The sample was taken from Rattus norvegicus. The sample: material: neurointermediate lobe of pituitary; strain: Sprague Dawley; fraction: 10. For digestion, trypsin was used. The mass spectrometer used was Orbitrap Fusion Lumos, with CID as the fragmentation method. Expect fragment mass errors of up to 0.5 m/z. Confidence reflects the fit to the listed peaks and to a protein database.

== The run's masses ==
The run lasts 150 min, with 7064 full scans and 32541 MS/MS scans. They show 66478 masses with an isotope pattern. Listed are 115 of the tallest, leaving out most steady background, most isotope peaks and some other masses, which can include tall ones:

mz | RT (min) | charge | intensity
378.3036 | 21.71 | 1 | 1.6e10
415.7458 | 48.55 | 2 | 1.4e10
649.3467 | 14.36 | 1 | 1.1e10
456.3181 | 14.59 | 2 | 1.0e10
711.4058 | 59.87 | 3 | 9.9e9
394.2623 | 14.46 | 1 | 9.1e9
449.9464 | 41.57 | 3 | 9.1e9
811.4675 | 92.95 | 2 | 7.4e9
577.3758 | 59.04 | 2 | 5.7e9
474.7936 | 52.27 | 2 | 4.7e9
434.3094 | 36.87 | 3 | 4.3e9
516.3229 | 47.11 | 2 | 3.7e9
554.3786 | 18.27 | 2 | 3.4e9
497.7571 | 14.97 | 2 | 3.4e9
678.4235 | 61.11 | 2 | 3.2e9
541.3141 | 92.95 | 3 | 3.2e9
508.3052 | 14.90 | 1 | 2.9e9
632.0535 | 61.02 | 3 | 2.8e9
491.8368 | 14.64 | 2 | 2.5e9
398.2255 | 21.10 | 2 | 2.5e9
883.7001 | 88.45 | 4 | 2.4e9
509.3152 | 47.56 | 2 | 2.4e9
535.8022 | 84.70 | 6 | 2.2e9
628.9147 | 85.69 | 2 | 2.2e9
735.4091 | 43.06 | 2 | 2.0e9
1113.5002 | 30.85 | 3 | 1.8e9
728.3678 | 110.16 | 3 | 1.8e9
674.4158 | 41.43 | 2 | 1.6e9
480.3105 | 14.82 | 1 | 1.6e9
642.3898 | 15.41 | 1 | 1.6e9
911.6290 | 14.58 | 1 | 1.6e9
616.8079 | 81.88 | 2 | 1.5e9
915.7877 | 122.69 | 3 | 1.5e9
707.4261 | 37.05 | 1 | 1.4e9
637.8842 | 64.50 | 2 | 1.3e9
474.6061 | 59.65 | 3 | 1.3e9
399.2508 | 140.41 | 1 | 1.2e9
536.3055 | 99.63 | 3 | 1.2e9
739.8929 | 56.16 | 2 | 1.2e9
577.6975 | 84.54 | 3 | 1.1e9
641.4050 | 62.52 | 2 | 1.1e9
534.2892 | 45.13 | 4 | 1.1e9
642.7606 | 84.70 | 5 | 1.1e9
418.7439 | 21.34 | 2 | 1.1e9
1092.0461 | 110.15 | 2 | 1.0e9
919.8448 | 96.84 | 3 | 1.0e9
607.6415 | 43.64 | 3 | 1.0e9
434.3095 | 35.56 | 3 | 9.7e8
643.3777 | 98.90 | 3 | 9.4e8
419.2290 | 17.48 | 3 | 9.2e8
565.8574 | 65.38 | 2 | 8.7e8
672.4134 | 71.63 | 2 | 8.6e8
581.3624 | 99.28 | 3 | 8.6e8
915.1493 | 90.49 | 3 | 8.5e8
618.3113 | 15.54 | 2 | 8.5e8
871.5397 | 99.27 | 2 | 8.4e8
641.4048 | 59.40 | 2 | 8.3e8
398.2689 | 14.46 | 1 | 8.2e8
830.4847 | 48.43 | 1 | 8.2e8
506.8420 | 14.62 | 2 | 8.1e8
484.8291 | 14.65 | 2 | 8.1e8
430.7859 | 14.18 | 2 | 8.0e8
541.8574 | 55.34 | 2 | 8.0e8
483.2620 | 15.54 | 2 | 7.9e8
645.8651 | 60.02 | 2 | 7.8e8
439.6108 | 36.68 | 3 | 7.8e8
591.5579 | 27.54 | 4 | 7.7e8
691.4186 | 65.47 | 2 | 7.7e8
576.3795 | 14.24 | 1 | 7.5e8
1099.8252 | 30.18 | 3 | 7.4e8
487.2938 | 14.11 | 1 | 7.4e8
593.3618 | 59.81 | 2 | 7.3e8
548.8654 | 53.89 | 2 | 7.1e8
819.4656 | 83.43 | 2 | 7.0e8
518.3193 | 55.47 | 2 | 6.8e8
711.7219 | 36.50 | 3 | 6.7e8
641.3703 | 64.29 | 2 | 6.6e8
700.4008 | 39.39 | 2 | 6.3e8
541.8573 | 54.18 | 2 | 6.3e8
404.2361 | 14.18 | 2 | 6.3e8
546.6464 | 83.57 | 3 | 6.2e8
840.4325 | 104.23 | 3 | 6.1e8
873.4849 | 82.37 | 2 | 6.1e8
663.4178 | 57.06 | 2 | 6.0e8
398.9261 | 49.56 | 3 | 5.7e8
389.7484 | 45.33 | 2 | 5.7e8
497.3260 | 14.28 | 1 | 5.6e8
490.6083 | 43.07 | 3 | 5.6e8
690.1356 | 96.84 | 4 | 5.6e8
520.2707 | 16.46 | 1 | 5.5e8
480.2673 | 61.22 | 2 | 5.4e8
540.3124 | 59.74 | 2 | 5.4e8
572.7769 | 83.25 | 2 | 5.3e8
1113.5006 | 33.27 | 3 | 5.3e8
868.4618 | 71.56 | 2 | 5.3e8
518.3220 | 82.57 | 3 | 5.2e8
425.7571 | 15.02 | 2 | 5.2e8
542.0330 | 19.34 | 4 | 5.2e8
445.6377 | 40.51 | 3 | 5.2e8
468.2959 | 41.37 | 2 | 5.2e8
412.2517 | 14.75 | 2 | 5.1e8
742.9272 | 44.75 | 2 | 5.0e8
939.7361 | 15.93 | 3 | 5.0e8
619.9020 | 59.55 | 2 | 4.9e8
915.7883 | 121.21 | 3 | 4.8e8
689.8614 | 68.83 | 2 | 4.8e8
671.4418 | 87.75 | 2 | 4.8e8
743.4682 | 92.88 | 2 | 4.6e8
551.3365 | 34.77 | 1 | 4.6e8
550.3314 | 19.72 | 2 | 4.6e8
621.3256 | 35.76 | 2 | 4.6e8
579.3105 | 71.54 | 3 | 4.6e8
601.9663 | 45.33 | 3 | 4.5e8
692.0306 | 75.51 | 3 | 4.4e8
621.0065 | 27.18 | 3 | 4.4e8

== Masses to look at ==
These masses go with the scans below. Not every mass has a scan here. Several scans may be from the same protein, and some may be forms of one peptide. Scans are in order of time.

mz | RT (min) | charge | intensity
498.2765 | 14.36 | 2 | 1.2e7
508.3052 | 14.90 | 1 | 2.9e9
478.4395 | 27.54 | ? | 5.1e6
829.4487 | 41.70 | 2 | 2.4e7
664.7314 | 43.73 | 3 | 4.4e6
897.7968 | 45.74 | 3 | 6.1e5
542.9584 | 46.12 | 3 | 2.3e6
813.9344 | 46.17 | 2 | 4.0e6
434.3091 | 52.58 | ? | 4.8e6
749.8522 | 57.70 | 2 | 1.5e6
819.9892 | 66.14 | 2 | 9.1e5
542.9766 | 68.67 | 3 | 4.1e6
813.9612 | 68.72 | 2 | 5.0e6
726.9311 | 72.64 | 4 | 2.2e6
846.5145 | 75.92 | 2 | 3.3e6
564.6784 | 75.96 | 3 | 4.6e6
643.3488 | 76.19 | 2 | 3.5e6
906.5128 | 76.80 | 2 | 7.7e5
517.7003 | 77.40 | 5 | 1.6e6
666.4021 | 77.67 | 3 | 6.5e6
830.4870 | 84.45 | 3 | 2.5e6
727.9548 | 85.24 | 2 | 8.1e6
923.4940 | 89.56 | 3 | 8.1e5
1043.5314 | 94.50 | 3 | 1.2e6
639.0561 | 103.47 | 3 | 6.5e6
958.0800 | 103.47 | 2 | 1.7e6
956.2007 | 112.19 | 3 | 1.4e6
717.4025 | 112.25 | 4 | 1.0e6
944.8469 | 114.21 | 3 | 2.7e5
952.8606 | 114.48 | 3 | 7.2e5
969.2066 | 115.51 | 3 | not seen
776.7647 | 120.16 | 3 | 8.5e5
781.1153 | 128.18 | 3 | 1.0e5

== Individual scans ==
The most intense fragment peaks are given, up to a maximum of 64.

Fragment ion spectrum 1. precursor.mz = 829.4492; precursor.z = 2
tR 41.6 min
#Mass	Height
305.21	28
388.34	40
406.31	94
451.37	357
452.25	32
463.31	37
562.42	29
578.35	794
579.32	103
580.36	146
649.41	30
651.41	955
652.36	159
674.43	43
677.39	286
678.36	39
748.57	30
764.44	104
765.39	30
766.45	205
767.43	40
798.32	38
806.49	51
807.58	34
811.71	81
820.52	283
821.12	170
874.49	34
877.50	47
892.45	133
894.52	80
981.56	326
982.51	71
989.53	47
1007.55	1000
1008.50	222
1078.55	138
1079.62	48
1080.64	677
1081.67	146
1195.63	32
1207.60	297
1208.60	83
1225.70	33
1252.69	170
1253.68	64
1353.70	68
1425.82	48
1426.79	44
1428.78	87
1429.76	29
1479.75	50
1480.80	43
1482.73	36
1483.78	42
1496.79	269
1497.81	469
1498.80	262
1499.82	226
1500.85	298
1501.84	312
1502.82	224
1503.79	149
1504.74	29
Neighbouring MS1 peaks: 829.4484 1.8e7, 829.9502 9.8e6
Best candidate: [+304.2071]-TGDVSQDAEK[+304.2071]
P(correct): 0.99
From: Afamin (Afm, P36953)
What each peak is: 406.31: b1; 451.37: y1; 452.25: y1 13C; 463.31: b2; 562.42: y2-H2O; 578.35: b3; 579.32: b3 13C; 580.36: y2; 649.41: a4; 651.41: y3; 652.36: y3 13C; 677.39: b4; 678.36: b4 13C; 748.57: y4-H2O; 764.44: b5; 765.39: b5 13C; 766.45: y4; 767.43: y4 13C; 820.52: precursor-H2O++; 874.49: b6-H2O; 877.50: y5-NH3; 892.45: b6; 894.52: y5; 981.56: y6; 982.51: y6 13C; 989.53: b7-H2O; 1007.55: b7; 1008.50: b7 13C; 1078.55: b8; 1079.62: b8 13C; 1080.64: y7; 1081.67: y7 13C; 1195.63: y8; 1207.60: b9; 1208.60: b9 13C; 1252.69: y9; 1253.68: y9 13C

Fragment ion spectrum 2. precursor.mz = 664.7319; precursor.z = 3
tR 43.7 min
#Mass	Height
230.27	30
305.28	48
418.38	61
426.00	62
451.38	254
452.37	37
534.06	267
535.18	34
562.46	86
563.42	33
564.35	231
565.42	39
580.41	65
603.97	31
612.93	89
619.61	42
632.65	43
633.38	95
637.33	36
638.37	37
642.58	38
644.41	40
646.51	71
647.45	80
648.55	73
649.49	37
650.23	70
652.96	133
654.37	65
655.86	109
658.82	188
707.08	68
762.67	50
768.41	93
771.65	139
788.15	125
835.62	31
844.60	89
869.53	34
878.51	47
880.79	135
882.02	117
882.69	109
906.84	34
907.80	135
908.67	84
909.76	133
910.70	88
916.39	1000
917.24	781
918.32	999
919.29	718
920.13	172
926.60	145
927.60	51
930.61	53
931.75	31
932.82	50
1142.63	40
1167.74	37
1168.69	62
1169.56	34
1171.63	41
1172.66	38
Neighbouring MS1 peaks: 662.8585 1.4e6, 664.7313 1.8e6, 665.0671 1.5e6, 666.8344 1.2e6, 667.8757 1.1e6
Best candidate: [+304.2071]-LK[+304.2071]SEGTTSEK[+304.2071]
P(correct): 0.99
From: Myb-binding protein 1A (Mybbp1a, O35821)
What each peak is: 418.38: b1; 451.38: y1; 452.37: y1 13C; 534.06: b4++; 562.46: b5++ or y2-H2O; 580.41: y2; 612.93: b6++; 658.82: precursor-H2O+++; 707.08: b8++; 768.41: y4; 771.65: b9++; 788.15: y9++; 869.53: y5; 909.76: a3; 926.60: y6; 927.60: y6 13C; 1142.63: y8

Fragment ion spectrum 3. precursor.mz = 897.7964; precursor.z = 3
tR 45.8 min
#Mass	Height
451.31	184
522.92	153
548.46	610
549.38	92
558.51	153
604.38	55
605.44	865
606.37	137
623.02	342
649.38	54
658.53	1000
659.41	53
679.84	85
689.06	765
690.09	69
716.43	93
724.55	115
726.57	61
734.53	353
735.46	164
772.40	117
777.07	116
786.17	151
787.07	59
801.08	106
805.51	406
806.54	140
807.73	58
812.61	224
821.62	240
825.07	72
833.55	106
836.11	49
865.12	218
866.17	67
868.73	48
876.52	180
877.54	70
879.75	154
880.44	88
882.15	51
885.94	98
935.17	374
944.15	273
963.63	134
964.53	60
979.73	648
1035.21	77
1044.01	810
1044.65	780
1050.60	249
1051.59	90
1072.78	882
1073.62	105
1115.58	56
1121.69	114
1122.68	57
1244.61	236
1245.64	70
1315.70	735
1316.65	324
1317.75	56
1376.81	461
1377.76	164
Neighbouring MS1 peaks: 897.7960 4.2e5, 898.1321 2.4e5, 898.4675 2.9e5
Best candidate: [+304.2071]-VTHGSEEAEAPGTASSAAEGPK[+304.2071]
P(correct): 0.99
From: NudC domain containing 3 (Nudcd3, A0A8I6A4I4)
What each peak is: 451.31: y1; 522.92: b7++; 548.46: y2; 549.38: y2 13C; 558.51: b8++; 605.44: y3; 606.37: y3 13C; 623.02: b9++; 658.53: b10++; 689.06: y12++; 716.43: y4-H2O; 724.55: y13++; 726.57: b12-H2O++; 734.53: y4; 777.07: b13-H2O++; 786.17: b13++; 805.51: y5; 806.54: y5 13C; 812.61: b14-H2O++; 821.62: b14++; 865.12: b15++; 876.52: y6; 877.54: y6 13C; 935.17: b17-H2O++; 944.15: b17++; 963.63: y7; 964.53: y7 13C; 979.73: b18++; 1035.21: b19-H2O++; 1044.01: b19++; 1050.60: y8; 1051.59: y8 13C; 1072.78: b20++; 1115.58: b8; 1121.69: y9; 1122.68: y9 13C; 1244.61: b9; 1245.64: b9 13C; 1315.70: b10; 1316.65: b10 13C; 1376.81: y12; 1377.76: y12 13C

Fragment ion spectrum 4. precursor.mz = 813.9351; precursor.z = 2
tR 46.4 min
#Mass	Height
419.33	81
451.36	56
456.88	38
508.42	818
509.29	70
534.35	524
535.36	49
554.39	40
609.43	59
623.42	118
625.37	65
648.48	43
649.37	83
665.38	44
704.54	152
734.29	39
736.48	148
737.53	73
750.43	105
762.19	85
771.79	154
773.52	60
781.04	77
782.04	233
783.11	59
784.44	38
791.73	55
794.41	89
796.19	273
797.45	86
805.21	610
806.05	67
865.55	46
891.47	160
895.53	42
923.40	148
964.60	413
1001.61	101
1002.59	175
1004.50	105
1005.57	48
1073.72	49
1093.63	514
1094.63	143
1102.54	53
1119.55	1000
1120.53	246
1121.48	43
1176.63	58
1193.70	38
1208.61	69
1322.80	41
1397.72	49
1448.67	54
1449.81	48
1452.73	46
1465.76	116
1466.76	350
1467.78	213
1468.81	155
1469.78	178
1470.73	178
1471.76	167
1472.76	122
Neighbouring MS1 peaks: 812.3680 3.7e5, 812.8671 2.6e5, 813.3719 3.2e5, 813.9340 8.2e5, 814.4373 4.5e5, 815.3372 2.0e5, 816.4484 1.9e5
Best candidate: [+304.2071]-NDGGNELDGK[+304.2071]
P(correct): 0.99
From: Lipopolysaccharide-responsive and beige-like anchor protein (Lrba, A0A0G2JYR4)
What each peak is: 419.33: b1; 451.36: y1; 508.42: y2; 509.29: y2 13C; 534.35: b2; 535.36: b2 13C; 623.42: y3; 648.48: b4; 736.48: y4; 737.53: y4 13C; 805.21: precursor-H2O++; 865.55: y5; 891.47: b6; 1004.50: b7; 1005.57: b7 13C; 1093.63: y8; 1094.63: y8 13C; 1102.54: b8-NH3; 1119.55: b8; 1120.53: b8 13C; 1176.63: b9; 1208.61: y9

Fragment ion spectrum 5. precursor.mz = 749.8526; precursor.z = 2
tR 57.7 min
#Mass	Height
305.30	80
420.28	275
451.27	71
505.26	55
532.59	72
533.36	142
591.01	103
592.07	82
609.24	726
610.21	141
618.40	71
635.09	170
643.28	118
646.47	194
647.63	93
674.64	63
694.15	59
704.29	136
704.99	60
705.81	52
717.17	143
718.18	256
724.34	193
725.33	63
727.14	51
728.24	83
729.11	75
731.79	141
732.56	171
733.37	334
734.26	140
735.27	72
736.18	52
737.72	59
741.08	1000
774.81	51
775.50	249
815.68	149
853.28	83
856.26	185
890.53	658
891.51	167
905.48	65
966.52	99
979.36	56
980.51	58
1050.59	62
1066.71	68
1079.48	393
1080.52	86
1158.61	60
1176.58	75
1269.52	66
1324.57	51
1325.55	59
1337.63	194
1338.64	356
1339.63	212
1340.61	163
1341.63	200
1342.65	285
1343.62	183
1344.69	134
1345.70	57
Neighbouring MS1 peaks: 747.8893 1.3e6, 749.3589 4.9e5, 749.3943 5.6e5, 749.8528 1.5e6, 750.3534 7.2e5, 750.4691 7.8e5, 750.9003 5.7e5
Best candidate: [+304.2071]-DLLEDC[+57.0215]C[+57.0215]NR
P(correct): 0.99
From: Afamin (Afm, P36953)
What each peak is: 305.30: y4++; 420.28: b1; 505.26: a2; 533.36: b2; 609.24: y4; 610.21: y4 13C; 618.40: a3; 646.47: b3; 647.63: b3 13C; 724.34: y5; 725.33: y5 13C; 741.08: precursor-H2O++; 775.50: b4; 853.28: y6; 890.53: b5; 891.51: b5 13C; 966.52: y7; 1050.59: b6; 1079.48: y8; 1080.52: y8 13C; 1324.57: b8

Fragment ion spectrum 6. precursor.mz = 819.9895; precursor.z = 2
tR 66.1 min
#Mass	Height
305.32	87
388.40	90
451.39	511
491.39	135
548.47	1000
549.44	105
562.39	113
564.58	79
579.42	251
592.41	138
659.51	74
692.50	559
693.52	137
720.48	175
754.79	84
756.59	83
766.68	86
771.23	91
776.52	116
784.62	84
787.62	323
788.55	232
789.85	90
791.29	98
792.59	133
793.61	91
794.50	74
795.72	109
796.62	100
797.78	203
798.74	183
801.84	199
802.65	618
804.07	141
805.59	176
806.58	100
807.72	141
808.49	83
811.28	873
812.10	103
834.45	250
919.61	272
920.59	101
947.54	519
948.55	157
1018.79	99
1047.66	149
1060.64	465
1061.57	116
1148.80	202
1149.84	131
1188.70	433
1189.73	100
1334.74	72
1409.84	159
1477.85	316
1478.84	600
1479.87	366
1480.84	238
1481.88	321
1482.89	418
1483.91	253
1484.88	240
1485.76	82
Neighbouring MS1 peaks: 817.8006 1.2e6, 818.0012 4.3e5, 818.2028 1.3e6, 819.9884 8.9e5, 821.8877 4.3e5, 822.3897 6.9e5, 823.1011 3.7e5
Best candidate: [+304.2071]-GETQNILQK[+304.2071]
P(correct): 0.99
From: Plasma kallikrein (Klkb1, P14272)
What each peak is: 451.39: y1; 491.39: b2; 562.39: y2-NH3; 579.42: y2; 592.41: b3; 692.50: y3; 693.52: y3 13C; 720.48: b4; 805.59: y4; 806.58: y4 13C; 811.28: precursor-H2O++; 834.45: b5; 919.61: y5; 920.59: y5 13C; 947.54: b6; 948.55: b6 13C; 1047.66: y6; 1060.64: b7; 1061.57: b7 13C; 1148.80: y7; 1149.84: y7 13C; 1188.70: b8; 1189.73: b8 13C

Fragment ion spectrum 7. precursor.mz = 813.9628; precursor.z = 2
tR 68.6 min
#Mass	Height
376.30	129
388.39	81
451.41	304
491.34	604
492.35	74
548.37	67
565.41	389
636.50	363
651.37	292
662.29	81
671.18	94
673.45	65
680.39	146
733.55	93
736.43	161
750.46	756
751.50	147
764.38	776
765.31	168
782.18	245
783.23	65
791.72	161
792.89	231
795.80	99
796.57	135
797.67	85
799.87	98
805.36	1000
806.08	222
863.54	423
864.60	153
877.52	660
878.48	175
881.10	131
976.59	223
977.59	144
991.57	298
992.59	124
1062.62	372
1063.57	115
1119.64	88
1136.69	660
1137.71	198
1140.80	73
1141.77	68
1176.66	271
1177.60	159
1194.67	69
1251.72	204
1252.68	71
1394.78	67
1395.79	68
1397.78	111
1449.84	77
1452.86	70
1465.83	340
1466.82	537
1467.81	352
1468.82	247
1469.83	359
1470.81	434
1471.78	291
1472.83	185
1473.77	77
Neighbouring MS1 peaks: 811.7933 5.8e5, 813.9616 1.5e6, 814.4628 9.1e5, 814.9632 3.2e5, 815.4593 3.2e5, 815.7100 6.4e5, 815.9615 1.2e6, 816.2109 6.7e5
Best candidate: [+304.2071]-ADC[+57.0215]IINANK[+304.2071]
P(correct): 0.99
From: Afamin (Afm, P36953)
What each peak is: 376.30: b1; 451.41: y1; 491.34: b2; 492.35: b2 13C; 548.37: y2-NH3; 565.41: y2; 636.50: y3; 651.37: b3; 733.55: y4-NH3; 736.43: a4; 750.46: y4; 751.50: y4 13C; 764.38: b4; 765.31: b4 13C; 805.36: precursor-H2O++; 863.54: y5; 864.60: y5 13C; 877.52: b5; 878.48: b5 13C; 976.59: y6; 977.59: y6 13C; 991.57: b6; 992.59: b6 13C; 1062.62: b7; 1063.57: b7 13C; 1119.64: y7-NH3; 1136.69: y7; 1137.71: y7 13C; 1176.66: b8; 1177.60: b8 13C; 1251.72: y8; 1252.68: y8 13C

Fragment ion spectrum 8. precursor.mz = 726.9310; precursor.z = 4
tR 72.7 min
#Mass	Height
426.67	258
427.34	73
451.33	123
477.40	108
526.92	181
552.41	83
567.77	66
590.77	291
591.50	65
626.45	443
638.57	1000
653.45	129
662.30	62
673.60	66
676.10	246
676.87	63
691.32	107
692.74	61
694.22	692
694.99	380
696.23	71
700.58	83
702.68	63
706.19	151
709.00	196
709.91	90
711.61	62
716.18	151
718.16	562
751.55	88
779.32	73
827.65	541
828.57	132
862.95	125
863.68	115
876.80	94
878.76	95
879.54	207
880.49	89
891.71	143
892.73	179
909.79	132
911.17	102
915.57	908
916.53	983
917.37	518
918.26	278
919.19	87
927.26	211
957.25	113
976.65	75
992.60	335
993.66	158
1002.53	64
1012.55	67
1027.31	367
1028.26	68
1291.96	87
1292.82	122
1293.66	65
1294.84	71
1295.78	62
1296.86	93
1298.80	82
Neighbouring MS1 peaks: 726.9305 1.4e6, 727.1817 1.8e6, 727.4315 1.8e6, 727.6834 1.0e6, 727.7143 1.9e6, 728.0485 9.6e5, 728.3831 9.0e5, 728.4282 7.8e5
Best candidate: [+304.2071]-K[+304.2071]DTVQAPPVRPDLPETTK[+304.2071]
P(correct): 0.99
From: Formin 2 (Fmn2, A0A8I6AUE2)
What each peak is: 451.33: y1; 477.40: b3++; 526.92: b4++; 552.41: y2; 590.77: b5++; 626.45: b6++; 638.57: b12+++; 653.45: y3; 751.55: b15+++; 827.65: y12++; 862.95: y13++; 879.54: y5; 880.49: y5 13C; 927.26: y14++; 957.25: b12++; 976.65: y15++; 992.60: y6; 993.66: y6 13C; 1027.31: y16++

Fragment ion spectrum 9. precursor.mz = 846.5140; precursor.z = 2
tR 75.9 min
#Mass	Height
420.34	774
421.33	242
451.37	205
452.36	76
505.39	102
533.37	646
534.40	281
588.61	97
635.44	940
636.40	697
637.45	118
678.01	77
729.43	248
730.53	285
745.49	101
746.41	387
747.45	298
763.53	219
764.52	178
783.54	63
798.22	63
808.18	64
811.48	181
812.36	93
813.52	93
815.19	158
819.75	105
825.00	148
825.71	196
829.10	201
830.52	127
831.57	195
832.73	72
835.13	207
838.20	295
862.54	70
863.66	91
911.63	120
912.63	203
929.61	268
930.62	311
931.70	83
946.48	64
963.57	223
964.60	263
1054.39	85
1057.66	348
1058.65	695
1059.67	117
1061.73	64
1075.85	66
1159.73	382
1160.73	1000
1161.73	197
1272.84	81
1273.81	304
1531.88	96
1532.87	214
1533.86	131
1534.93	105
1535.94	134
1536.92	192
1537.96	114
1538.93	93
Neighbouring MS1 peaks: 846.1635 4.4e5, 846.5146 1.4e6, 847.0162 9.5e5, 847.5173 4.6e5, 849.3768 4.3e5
Best candidate: [+304.2071]-DIPVTVQPSK[+304.2071]
P(correct): 0.99
From: TP53-binding protein 1 (Tp53bp1, F1M842)
What each peak is: 420.34: b1; 421.33: b1 13C; 451.37: y1; 452.36: y1 13C; 505.39: a2; 533.37: b2; 534.40: b2 13C; 635.44: y3; 729.43: b4; 745.49: y4-H2O; 763.53: y4; 830.52: b5; 862.54: y5; 911.63: b6-H2O; 929.61: b6; 946.48: y6-NH3; 963.57: y6; 1057.66: b7; 1159.73: y8; 1272.84: y9

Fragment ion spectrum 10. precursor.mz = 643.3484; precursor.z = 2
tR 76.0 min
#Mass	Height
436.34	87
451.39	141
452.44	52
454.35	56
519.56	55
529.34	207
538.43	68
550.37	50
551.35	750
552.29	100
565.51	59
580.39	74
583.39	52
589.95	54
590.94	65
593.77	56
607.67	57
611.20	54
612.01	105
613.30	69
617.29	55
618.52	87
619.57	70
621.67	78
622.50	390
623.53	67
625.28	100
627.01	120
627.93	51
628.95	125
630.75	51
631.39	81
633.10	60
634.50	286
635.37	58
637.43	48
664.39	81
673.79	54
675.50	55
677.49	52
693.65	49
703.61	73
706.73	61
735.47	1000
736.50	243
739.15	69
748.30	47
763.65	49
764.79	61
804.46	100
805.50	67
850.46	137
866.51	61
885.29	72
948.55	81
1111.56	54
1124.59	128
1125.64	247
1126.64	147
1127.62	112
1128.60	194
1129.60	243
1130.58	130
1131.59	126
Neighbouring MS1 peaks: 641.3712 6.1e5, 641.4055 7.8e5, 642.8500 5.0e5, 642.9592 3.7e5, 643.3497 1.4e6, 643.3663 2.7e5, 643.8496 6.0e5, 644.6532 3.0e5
Best candidate: [+304.2071]-MN[+0.9840]LGVGAYR
P(correct): 0.95
From: Aspartate aminotransferase, mitochondrial (Got2, P00507)
What each peak is: 436.34: b1; 551.35: b2; 552.29: b2 13C; 565.51: y5; 622.50: y6; 623.53: y6 13C; 634.50: precursor-H2O++; 664.39: b3; 735.47: y7; 736.50: y7 13C; 850.46: y8; 948.55: b7; 1111.56: b8

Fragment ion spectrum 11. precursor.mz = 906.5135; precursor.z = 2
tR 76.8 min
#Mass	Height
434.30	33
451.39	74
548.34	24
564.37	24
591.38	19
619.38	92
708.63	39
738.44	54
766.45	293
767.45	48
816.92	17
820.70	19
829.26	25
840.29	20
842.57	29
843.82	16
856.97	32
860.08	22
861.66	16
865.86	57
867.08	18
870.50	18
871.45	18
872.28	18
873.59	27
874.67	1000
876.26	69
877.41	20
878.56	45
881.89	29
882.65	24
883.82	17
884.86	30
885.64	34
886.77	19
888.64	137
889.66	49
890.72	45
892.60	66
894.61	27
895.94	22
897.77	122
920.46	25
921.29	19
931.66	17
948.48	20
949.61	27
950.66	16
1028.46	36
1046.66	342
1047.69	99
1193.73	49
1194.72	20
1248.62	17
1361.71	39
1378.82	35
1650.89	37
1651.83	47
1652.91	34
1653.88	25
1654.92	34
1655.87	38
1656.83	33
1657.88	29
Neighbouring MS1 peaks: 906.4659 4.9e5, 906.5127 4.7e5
Best candidate: [+304.2071]-EGGAFPGPSGSLK[+304.2071]
P(correct): 0.99
From: Caspase-1 (Casp1, P43527)
What each peak is: 451.39: y1; 548.34: b3; 564.37: y2; 619.38: b4; 708.63: y4; 738.44: a5; 766.45: b5; 767.45: b5 13C; 874.67: y6-H2O; 892.60: y6; 897.77: precursor-H2O++; 920.46: b7; 921.29: b7 13C; 949.61: y7; 950.66: y7 13C; 1046.66: y8; 1047.69: y8 13C; 1193.73: y9; 1194.72: y9 13C; 1248.62: b11; 1361.71: b12; 1378.82: y12

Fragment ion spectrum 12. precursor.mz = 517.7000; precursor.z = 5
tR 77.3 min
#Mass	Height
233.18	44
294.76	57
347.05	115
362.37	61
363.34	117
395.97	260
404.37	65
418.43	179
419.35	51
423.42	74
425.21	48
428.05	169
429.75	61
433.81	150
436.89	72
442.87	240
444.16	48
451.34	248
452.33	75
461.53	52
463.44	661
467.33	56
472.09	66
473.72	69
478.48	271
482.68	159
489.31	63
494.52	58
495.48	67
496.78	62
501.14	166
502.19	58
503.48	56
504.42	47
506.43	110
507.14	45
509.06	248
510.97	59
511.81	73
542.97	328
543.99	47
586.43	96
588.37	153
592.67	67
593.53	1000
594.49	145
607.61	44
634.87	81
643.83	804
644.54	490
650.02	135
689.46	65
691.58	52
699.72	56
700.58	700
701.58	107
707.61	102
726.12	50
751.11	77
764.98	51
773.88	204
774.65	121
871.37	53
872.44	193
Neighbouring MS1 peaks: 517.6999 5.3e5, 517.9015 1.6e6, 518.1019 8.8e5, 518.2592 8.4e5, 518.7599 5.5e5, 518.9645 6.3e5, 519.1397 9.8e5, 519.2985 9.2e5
Best candidate: [+304.2071]-FK[+304.2071]AESDLFLAEHHK[+304.2071]
P(correct): 0.99
From: Lipopolysaccharide-responsive and beige-like anchor protein (Lrba, A0A0G2JYR4)
What each peak is: 363.34: y3++; 395.97: y7+++; 433.81: y8+++ or b2-H2O++; 442.87: b2++; 451.34: y1; 463.44: y5++; 478.48: b3++; 501.14: y10+++; 542.97: b4++; 586.43: b5++; 588.37: y2; 593.53: y7++; 643.83: b6++; 650.02: y8++; 700.58: b7++; 707.61: y9++; 751.11: y10++; 773.88: b8++

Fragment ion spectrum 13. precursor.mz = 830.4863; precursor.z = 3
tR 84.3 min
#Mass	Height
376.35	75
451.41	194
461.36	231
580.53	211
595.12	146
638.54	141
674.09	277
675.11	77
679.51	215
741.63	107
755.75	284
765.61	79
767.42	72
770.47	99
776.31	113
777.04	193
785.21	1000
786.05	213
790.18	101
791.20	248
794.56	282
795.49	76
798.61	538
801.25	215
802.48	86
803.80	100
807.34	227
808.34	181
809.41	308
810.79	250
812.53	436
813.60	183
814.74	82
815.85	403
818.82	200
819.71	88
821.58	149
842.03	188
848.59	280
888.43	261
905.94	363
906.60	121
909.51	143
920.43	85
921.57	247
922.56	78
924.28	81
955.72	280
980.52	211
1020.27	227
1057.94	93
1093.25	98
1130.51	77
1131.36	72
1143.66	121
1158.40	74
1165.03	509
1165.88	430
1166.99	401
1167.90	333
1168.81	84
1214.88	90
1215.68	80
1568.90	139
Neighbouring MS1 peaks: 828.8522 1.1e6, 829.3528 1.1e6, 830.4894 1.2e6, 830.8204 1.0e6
Best candidate: [+304.2071]-ALK[+304.2071]PGLSAYADDVEK[+304.2071]
P(correct): 0.99
From: Ectonucleoside triphosphate diphosphohydrolase 6 (Entpd6, Q9ER31)
What each peak is: 376.35: b1; 451.41: y1; 461.36: a2 or b3++; 580.53: y2; 595.12: b6++; 638.54: b7++; 674.09: b8++; 679.51: y3; 755.75: b9++; 785.21: y12++; 791.20: b10++; 794.56: y4; 795.49: y4 13C; 848.59: b11++; 905.94: b12++; 909.51: y5; 921.57: b3; 922.56: b3 13C; 955.72: b13++; 980.52: y6; 1020.27: b14++; 1057.94: y14++; 1143.66: y7; 1214.88: y8; 1568.90: y12

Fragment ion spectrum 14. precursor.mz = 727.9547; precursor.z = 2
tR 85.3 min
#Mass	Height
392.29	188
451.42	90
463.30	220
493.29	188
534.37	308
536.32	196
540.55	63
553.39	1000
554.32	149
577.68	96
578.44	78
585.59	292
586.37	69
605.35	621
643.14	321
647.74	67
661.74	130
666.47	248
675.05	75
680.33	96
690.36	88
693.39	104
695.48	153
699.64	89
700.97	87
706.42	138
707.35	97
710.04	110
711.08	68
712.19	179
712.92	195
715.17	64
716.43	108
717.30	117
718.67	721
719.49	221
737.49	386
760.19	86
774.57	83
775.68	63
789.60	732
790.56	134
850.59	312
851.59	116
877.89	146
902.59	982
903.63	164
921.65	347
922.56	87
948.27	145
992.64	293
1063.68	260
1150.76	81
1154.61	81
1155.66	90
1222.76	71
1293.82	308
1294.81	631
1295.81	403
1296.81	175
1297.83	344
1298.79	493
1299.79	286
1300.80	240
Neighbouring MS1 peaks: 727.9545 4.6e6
Best candidate: [+304.2071]-SAAAIALPPIAR
P(correct): 0.99
From: Lipopolysaccharide-responsive and beige-like anchor protein (Lrba, A0A0G2JYR4)
What each peak is: 392.29: b1; 463.30: b2; 534.37: b3; 536.32: y5-NH3; 553.39: y5; 554.32: y5 13C; 605.35: b4; 666.47: y6; 737.49: y7; 789.60: b6; 790.56: b6 13C; 850.59: y8; 851.59: y8 13C; 902.59: b7; 903.63: b7 13C; 921.65: y9; 922.56: y9 13C; 992.64: y10; 1063.68: y11

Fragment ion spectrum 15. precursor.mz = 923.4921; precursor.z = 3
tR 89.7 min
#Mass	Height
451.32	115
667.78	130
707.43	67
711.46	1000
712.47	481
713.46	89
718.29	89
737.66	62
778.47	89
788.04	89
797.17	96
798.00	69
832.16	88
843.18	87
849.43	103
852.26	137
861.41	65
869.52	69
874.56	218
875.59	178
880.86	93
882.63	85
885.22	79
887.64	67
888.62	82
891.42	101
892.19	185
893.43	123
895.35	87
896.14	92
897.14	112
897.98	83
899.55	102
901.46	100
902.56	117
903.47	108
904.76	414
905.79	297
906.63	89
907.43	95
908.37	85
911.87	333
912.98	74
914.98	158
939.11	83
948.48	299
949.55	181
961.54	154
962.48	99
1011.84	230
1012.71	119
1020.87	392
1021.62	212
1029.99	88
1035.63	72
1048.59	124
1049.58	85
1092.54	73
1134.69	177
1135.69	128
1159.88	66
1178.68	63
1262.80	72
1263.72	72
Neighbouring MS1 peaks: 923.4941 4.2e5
Best candidate: [+304.2071]-SN[+0.9840]SIAAVSVQATGTQSSYPYK[+304.2071]
P(correct): 0.95
From: Ribokinase (Rbks, A6HA35)
What each peak is: 451.32: y1; 707.43: b4; 711.46: y3; 712.47: y3 13C; 718.29: y10++ or b12++; 737.66: b13-H2O++; 778.47: b5; 788.04: b14-H2O++; 797.17: b14++; 849.43: b6; 874.56: y4; 904.76: b16++; 939.11: b17-H2O++; 948.48: b7 or b17++; 961.54: y5; 962.48: y5 13C; 1020.87: b18-H2O++; 1035.63: b8; 1048.59: y6; 1049.58: y6 13C; 1134.69: b9; 1135.69: b9 13C; 1159.88: b20++; 1262.80: b10; 1263.72: b10 13C

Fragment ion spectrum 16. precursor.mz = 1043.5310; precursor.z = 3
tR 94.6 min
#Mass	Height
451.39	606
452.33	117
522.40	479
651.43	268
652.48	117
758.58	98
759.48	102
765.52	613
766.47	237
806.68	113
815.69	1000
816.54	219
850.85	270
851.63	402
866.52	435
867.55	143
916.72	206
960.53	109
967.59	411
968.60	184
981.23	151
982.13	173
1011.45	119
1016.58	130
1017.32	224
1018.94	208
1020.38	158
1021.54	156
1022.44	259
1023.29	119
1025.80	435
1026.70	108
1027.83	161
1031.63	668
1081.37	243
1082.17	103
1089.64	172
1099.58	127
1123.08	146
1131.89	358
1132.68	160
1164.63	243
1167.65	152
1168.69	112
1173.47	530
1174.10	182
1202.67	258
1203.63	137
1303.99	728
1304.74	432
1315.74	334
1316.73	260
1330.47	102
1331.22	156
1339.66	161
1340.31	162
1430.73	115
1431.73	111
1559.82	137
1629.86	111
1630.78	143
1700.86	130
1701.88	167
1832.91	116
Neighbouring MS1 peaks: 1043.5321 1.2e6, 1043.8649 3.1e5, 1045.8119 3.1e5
Best candidate: [+304.2071]-VEQGNQELLDQAAMEEATTNEAK[+304.2071] as its M+1 isotope
P(correct): 0.65
Close rivals: [+304.2071]-VEQGNQELLDQ[+0.9840]AAMEEATTNEAK[+304.2071] (0.30)
Deamidation and a 13C precursor both add about 1 Da.
From: Lipopolysaccharide-responsive and beige-like anchor protein (Lrba, A0A0G2JYR4)
What each peak is (first sequence): 451.39: y1; 452.33: y1 13C; 522.40: y2; 651.43: y3; 652.48: y3 13C; 765.52: y4; 766.47: y4 13C; 806.68: b12-H2O++; 815.69: b12++; 850.85: b13++; 866.52: y5; 867.55: y5 13C; 916.72: b14++; 960.53: b6; 967.59: y6; 968.60: y6 13C; 981.23: b15++; 1020.38: y16++; 1081.37: b17++; 1089.64: b7; 1131.89: b18++; 1167.65: y8; 1168.69: y8 13C; 1202.67: b8; 1203.63: b8 13C; 1303.99: b21++; 1315.74: b9; 1316.73: b9 13C; 1430.73: b10; 1431.73: b10 13C; 1629.86: b12; 1700.86: b13; 1701.88: b13 13C

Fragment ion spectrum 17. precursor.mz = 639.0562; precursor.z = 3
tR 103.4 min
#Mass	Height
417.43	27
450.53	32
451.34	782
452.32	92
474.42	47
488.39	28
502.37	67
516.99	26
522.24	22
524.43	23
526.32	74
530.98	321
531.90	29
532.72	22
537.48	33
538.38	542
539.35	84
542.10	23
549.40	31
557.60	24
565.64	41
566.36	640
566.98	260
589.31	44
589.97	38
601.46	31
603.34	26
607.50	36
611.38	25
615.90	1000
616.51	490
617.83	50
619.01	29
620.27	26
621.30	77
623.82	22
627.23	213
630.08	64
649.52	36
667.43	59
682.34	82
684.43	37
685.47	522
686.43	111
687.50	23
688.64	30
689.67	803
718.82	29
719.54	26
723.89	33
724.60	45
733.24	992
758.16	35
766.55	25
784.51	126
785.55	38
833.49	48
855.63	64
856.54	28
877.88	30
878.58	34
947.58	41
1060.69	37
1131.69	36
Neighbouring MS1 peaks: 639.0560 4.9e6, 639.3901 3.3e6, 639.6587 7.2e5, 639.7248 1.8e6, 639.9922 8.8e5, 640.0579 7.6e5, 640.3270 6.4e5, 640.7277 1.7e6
Best candidate: [+304.2071]-TLNSINIAVFSK[+304.2071]
P(correct): 0.99
From: Afamin (Afm, P36953)
What each peak is: 451.34: y1; 452.32: y1 13C; 530.98: b7++; 538.38: y2; 539.35: y2 13C; 566.36: b8++; 615.90: b9++; 667.43: y3-H2O; 685.47: y3; 686.43: y3 13C; 689.67: b10++; 733.24: b11++; 766.55: y4-H2O; 784.51: y4; 785.55: y4 13C; 833.49: b5; 855.63: y5; 856.54: y5 13C; 947.58: b6; 1060.69: b7; 1131.69: b8

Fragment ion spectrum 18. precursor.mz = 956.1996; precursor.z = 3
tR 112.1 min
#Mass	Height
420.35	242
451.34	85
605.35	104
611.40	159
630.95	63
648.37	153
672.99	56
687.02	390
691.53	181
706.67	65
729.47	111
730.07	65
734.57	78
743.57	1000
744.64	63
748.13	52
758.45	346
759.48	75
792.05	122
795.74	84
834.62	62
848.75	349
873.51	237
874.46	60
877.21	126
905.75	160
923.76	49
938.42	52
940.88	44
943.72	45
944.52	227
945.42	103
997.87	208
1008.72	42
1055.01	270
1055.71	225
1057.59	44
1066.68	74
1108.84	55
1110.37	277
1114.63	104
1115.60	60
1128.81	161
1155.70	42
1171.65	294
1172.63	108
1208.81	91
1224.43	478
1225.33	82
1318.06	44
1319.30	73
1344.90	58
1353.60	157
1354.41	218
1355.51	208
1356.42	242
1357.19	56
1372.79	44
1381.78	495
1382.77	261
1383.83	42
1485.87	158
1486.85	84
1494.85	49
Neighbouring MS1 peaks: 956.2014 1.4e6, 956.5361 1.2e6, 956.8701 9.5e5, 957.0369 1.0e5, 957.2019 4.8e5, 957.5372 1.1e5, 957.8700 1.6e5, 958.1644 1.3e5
Best candidate: [+304.2071]-N[+0.9840]LDK[+304.2071]EYLPIGGLADFC[+57.0215]K[+304.2071]
P(correct): 0.98
From: Aspartate aminotransferase, mitochondrial (Got2, P00507)
What each peak is: 420.35: b1; 451.34: y1; 605.35: b5++; 611.40: y2; 648.37: b3; 687.02: b6++; 691.53: y10++; 743.57: b7++; 748.13: y11++; 758.45: y3; 759.48: y3 13C; 792.05: b8++; 848.75: b9++; 873.51: y4; 874.46: y4 13C; 877.21: b10++; 905.75: b11++; 944.52: y5; 945.42: y5 13C; 997.87: b13++; 1055.01: b14++; 1057.59: y6; 1110.37: y14++; 1114.63: y7; 1115.60: y7 13C; 1128.81: b15++; 1171.65: y8; 1172.63: y8 13C; 1208.81: b16++; 1224.43: y16++; 1372.79: b6; 1381.78: y10; 1382.77: y10 13C; 1485.87: b7; 1486.85: b7 13C; 1494.85: y11

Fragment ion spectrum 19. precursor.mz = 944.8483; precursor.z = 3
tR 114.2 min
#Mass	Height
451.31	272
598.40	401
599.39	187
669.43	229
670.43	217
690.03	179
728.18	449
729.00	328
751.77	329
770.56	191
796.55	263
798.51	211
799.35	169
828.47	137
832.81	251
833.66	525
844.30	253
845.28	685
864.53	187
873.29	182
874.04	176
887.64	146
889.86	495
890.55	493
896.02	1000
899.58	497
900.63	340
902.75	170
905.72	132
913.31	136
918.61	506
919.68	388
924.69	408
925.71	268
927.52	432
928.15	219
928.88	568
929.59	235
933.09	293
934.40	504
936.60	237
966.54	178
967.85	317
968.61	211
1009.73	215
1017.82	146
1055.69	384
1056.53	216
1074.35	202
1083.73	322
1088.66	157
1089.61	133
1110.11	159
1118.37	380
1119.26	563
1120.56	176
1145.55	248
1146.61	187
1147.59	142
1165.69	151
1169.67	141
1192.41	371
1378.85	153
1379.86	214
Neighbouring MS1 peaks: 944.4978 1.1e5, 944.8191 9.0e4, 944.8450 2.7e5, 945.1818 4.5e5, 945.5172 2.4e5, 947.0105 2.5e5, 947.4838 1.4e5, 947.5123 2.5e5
Best candidate: [+304.2071]-WTHVEMGPPDPILGVTEAFK[+304.2071]
P(correct): 0.99
From: Aspartate aminotransferase, mitochondrial (Got2, P00507)
What each peak is: 451.31: y1; 598.40: y2; 599.39: y2 13C; 669.43: y3; 690.03: y10++; 728.18: b10++; 798.51: y4; 828.47: b4; 832.81: b12++; 873.29: y14++; 889.86: b13++; 899.58: y5; 900.63: y5 13C; 929.59: y15-H2O++ or a5; 967.85: b15++; 1055.69: y7; 1056.53: y7 13C; 1088.66: b6; 1089.61: b6 13C; 1118.37: b18++; 1145.55: b7; 1146.61: b7 13C; 1378.85: y10

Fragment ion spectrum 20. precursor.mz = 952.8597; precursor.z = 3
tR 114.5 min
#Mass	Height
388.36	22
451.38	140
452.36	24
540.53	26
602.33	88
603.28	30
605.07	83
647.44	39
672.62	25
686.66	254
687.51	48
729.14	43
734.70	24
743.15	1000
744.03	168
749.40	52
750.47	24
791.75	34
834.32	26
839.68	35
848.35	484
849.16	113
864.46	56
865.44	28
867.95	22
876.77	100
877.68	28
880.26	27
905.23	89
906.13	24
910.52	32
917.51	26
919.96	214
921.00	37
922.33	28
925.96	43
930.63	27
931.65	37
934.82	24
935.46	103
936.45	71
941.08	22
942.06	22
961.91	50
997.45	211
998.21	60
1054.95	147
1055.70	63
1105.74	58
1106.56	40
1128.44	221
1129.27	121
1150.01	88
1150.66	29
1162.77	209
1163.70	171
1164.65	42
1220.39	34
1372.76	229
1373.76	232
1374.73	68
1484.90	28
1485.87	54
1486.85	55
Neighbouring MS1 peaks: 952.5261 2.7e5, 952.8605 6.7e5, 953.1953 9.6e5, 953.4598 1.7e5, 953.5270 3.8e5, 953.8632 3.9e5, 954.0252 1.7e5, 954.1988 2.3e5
Relative to scan 18, the neutral mass is about 10.02 Da lighter. The peaks in common include scan 18's b7++, b8++, b9++, b10++, b13++, b14++, b15++ and y1.
Best candidate: [+304.2071]-NLDK[+304.2071]EYLPIGGLADFC[+47.9847]K[+304.2071]
P(correct): 0.90
From: Aspartate aminotransferase, mitochondrial (Got2, P00507)
What each peak is: 451.38: y1; 452.36: y1 13C; 540.53: b4++; 602.33: y2; 603.28: y2 13C; 605.07: b5++; 647.44: b3; 686.66: b6++ or y10++; 743.15: b7++; 749.40: y3; 750.47: y3 13C; 791.75: b8++; 848.35: b9++; 864.46: y4; 865.44: y4 13C; 876.77: b10++; 905.23: b11++; 917.51: y5-H2O; 935.46: y5; 936.45: y5 13C; 997.45: b13++; 1054.95: b14++; 1128.44: b15++; 1372.76: y10; 1373.76: y10 13C; 1484.90: b7; 1485.87: y11; 1486.85: y11 13C

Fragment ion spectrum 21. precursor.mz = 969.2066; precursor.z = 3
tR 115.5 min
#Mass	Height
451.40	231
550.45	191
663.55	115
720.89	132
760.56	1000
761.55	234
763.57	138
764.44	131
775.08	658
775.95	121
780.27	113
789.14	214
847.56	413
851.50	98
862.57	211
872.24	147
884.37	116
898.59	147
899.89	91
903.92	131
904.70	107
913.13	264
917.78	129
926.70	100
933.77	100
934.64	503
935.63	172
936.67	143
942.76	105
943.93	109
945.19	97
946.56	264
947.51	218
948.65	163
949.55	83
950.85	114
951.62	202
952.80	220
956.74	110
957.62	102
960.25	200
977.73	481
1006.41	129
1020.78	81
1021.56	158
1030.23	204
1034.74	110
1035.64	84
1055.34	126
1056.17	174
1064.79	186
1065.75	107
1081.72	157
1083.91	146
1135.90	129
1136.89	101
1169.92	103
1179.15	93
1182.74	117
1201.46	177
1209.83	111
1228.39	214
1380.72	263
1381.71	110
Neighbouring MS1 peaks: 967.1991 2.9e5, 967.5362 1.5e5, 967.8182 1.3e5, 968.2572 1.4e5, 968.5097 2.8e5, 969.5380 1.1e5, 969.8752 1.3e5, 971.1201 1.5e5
Best candidate: [+304.2071]-VQMTSLGSTGNPVFTFSSPIVK[+304.2071]
P(correct): 0.99
From: Nuclear pore complex protein Nup153 (Nup153, P49791)
What each peak is: 451.40: y1; 550.45: y2; 663.55: y3; 760.56: y4; 761.55: y4 13C; 763.57: y11++; 789.14: b13++; 847.56: y5; 851.50: b5; 862.57: b14++; 913.13: b15++; 934.64: y6; 935.63: y6 13C; 946.56: b6-H2O; 977.73: b16-H2O++; 1021.56: b7; 1030.23: b17++; 1081.72: y7; 1182.74: y8; 1228.39: b21++; 1380.72: b11; 1381.71: b11 13C

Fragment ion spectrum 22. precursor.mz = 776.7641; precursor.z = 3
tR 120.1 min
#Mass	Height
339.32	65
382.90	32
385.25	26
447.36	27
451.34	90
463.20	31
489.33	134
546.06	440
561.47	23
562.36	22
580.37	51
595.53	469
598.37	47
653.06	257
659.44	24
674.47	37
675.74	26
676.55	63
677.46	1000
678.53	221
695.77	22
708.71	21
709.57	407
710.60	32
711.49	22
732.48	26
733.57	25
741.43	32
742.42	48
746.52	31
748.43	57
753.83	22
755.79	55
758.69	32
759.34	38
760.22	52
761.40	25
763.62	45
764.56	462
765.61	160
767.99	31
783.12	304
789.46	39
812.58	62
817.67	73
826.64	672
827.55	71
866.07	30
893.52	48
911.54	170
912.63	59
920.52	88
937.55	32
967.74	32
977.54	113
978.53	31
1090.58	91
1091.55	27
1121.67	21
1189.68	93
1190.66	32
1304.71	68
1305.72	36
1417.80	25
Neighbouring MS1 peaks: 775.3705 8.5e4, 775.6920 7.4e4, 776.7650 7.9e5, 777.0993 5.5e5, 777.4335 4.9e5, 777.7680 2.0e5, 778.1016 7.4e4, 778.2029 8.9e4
Best candidate: [+304.2071]-QLQDMGLVDLFSPEK[+304.2071]
P(correct): 0.99
From: Antithrombin-III (rCG_45963, A6ID68)
What each peak is: 339.32: y3++; 382.90: y4++; 451.34: y1; 489.33: b6++; 546.06: b7++; 580.37: y2; 595.53: b8++; 653.06: b9++; 659.44: y3-H2O; 674.47: b3; 676.55: y9++; 677.46: y3; 678.53: y3 13C; 709.57: b10++; 746.52: y4-H2O; 764.56: y4; 765.61: y4 13C; 783.12: b11++; 789.46: b4; 826.64: b12++; 893.52: y5-H2O; 911.54: y5; 912.63: y5 13C; 920.52: b5; 977.54: b6; 978.53: b6 13C; 1090.58: b7; 1091.55: b7 13C; 1121.67: y7-H2O; 1189.68: b8; 1190.66: b8 13C; 1304.71: b9; 1305.72: b9 13C; 1417.80: b10

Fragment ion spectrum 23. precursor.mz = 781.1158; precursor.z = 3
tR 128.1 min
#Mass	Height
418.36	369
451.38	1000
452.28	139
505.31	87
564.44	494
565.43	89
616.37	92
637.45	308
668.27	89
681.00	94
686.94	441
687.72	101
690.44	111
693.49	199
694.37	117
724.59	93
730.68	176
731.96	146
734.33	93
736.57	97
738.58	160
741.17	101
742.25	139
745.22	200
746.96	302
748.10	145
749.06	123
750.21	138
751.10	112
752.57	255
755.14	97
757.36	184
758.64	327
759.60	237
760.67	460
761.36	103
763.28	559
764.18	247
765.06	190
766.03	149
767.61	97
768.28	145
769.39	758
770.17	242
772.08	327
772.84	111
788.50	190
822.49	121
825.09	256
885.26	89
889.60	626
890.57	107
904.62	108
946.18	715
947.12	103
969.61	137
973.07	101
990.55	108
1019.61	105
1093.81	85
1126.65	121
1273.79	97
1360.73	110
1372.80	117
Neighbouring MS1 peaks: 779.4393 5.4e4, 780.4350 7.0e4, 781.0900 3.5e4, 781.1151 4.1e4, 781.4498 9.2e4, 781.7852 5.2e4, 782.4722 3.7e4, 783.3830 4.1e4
Best candidate: [+304.2071]-LPSGEPLQFVFEEIK[+304.2071]
P(correct): 0.99
From: Selenoprotein N (Selenon, F1LTZ2)
What each peak is: 418.36: b1; 451.38: y1; 452.28: y1 13C; 564.44: y2; 565.43: y2 13C; 637.45: b9++; 686.94: b10++; 693.49: y3; 694.37: y3 13C; 760.67: b11++; 788.50: b5; 822.49: y4; 825.09: b12++; 889.60: b13++; 946.18: b14++; 969.61: y5; 1126.65: b8; 1273.79: b9; 1372.80: b10

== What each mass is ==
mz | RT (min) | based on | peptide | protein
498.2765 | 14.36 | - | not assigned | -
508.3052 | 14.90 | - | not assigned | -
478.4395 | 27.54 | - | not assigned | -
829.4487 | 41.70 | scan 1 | [+304.2071]-TGDVSQDAEK[+304.2071] | Afm
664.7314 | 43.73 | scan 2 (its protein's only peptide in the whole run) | [+304.2071]-LK[+304.2071]SEGTTSEK[+304.2071] | Mybbp1a (rests on one peptide)
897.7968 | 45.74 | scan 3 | [+304.2071]-VTHGSEEAEAPGTASSAAEGPK[+304.2071] | Nudcd3
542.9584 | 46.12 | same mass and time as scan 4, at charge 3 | [+304.2071]-NDGGNELDGK[+304.2071] | Lrba
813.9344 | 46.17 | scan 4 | [+304.2071]-NDGGNELDGK[+304.2071] | Lrba
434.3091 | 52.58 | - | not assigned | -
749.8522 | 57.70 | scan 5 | [+304.2071]-DLLEDC[+57.0215]C[+57.0215]NR | Afm
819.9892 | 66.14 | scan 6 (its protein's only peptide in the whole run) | [+304.2071]-GETQNILQK[+304.2071] | Klkb1 (rests on one peptide)
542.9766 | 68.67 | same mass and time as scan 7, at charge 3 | [+304.2071]-ADC[+57.0215]IINANK[+304.2071] | Afm
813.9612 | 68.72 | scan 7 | [+304.2071]-ADC[+57.0215]IINANK[+304.2071] | Afm
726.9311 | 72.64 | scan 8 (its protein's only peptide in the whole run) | [+304.2071]-K[+304.2071]DTVQAPPVRPDLPETTK[+304.2071] | Fmn2 (rests on one peptide)
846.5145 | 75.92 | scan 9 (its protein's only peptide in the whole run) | [+304.2071]-DIPVTVQPSK[+304.2071] | Tp53bp1 (rests on one peptide)
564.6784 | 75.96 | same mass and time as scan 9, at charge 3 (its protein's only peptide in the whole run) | [+304.2071]-DIPVTVQPSK[+304.2071] | Tp53bp1 (rests on one peptide)
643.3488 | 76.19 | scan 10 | [+304.2071]-MN[+0.9840]LGVGAYR | Got2
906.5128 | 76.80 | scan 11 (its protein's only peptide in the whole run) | [+304.2071]-EGGAFPGPSGSLK[+304.2071] | Casp1 (rests on one peptide)
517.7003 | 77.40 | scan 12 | [+304.2071]-FK[+304.2071]AESDLFLAEHHK[+304.2071] | Lrba
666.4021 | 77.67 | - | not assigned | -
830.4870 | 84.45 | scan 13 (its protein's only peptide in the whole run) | [+304.2071]-ALK[+304.2071]PGLSAYADDVEK[+304.2071] | Entpd6 (rests on one peptide)
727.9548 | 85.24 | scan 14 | [+304.2071]-SAAAIALPPIAR | Lrba
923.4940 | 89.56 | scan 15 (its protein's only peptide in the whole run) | [+304.2071]-SN[+0.9840]SIAAVSVQATGTQSSYPYK[+304.2071] | Rbks (rests on one peptide)
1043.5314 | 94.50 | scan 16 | [+304.2071]-VEQGNQELLDQAAMEEATTNEAK[+304.2071] as its M+1 isotope (uncertain) | Lrba
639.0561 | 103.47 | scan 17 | [+304.2071]-TLNSINIAVFSK[+304.2071] | Afm
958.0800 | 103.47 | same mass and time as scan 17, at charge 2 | [+304.2071]-TLNSINIAVFSK[+304.2071] | Afm
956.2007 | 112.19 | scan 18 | [+304.2071]-N[+0.9840]LDK[+304.2071]EYLPIGGLADFC[+57.0215]K[+304.2071] | Got2
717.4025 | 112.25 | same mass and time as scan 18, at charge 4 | [+304.2071]-N[+0.9840]LDK[+304.2071]EYLPIGGLADFC[+57.0215]K[+304.2071] | Got2
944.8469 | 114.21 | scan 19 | [+304.2071]-WTHVEMGPPDPILGVTEAFK[+304.2071] | Got2
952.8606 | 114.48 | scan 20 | [+304.2071]-NLDK[+304.2071]EYLPIGGLADFC[+47.9847]K[+304.2071] | Got2
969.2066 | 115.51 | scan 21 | [+304.2071]-VQMTSLGSTGNPVFTFSSPIVK[+304.2071] | Nup153
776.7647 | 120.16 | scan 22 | [+304.2071]-QLQDMGLVDLFSPEK[+304.2071] | Antithrombin-III (A6ID68)
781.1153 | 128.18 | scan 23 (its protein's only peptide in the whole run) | [+304.2071]-LPSGEPLQFVFEEIK[+304.2071] | Selenon (rests on one peptide)

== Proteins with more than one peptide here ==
- Scans 1, 5, 7 and 17: 4 peptides of Afamin (Afm, P36953). These scans cover residues 234-245, 311-319, 379-387 and 597-606 of its 608 residues.
- Scans 4, 12, 14 and 16: 4 peptides of Lipopolysaccharide-responsive and beige-like anchor protein (Lrba, A0A0G2JYR4). These scans cover residues 213-224, 392-405, 1018-1040 and 1682-1691 of its 2883 residues.
- Scans 10, 18, 19 and 20: 3 peptides of Aspartate aminotransferase, mitochondrial (Got2, P00507). These scans cover residues 33-52, 60-68 and 91-107 of its 430 residues.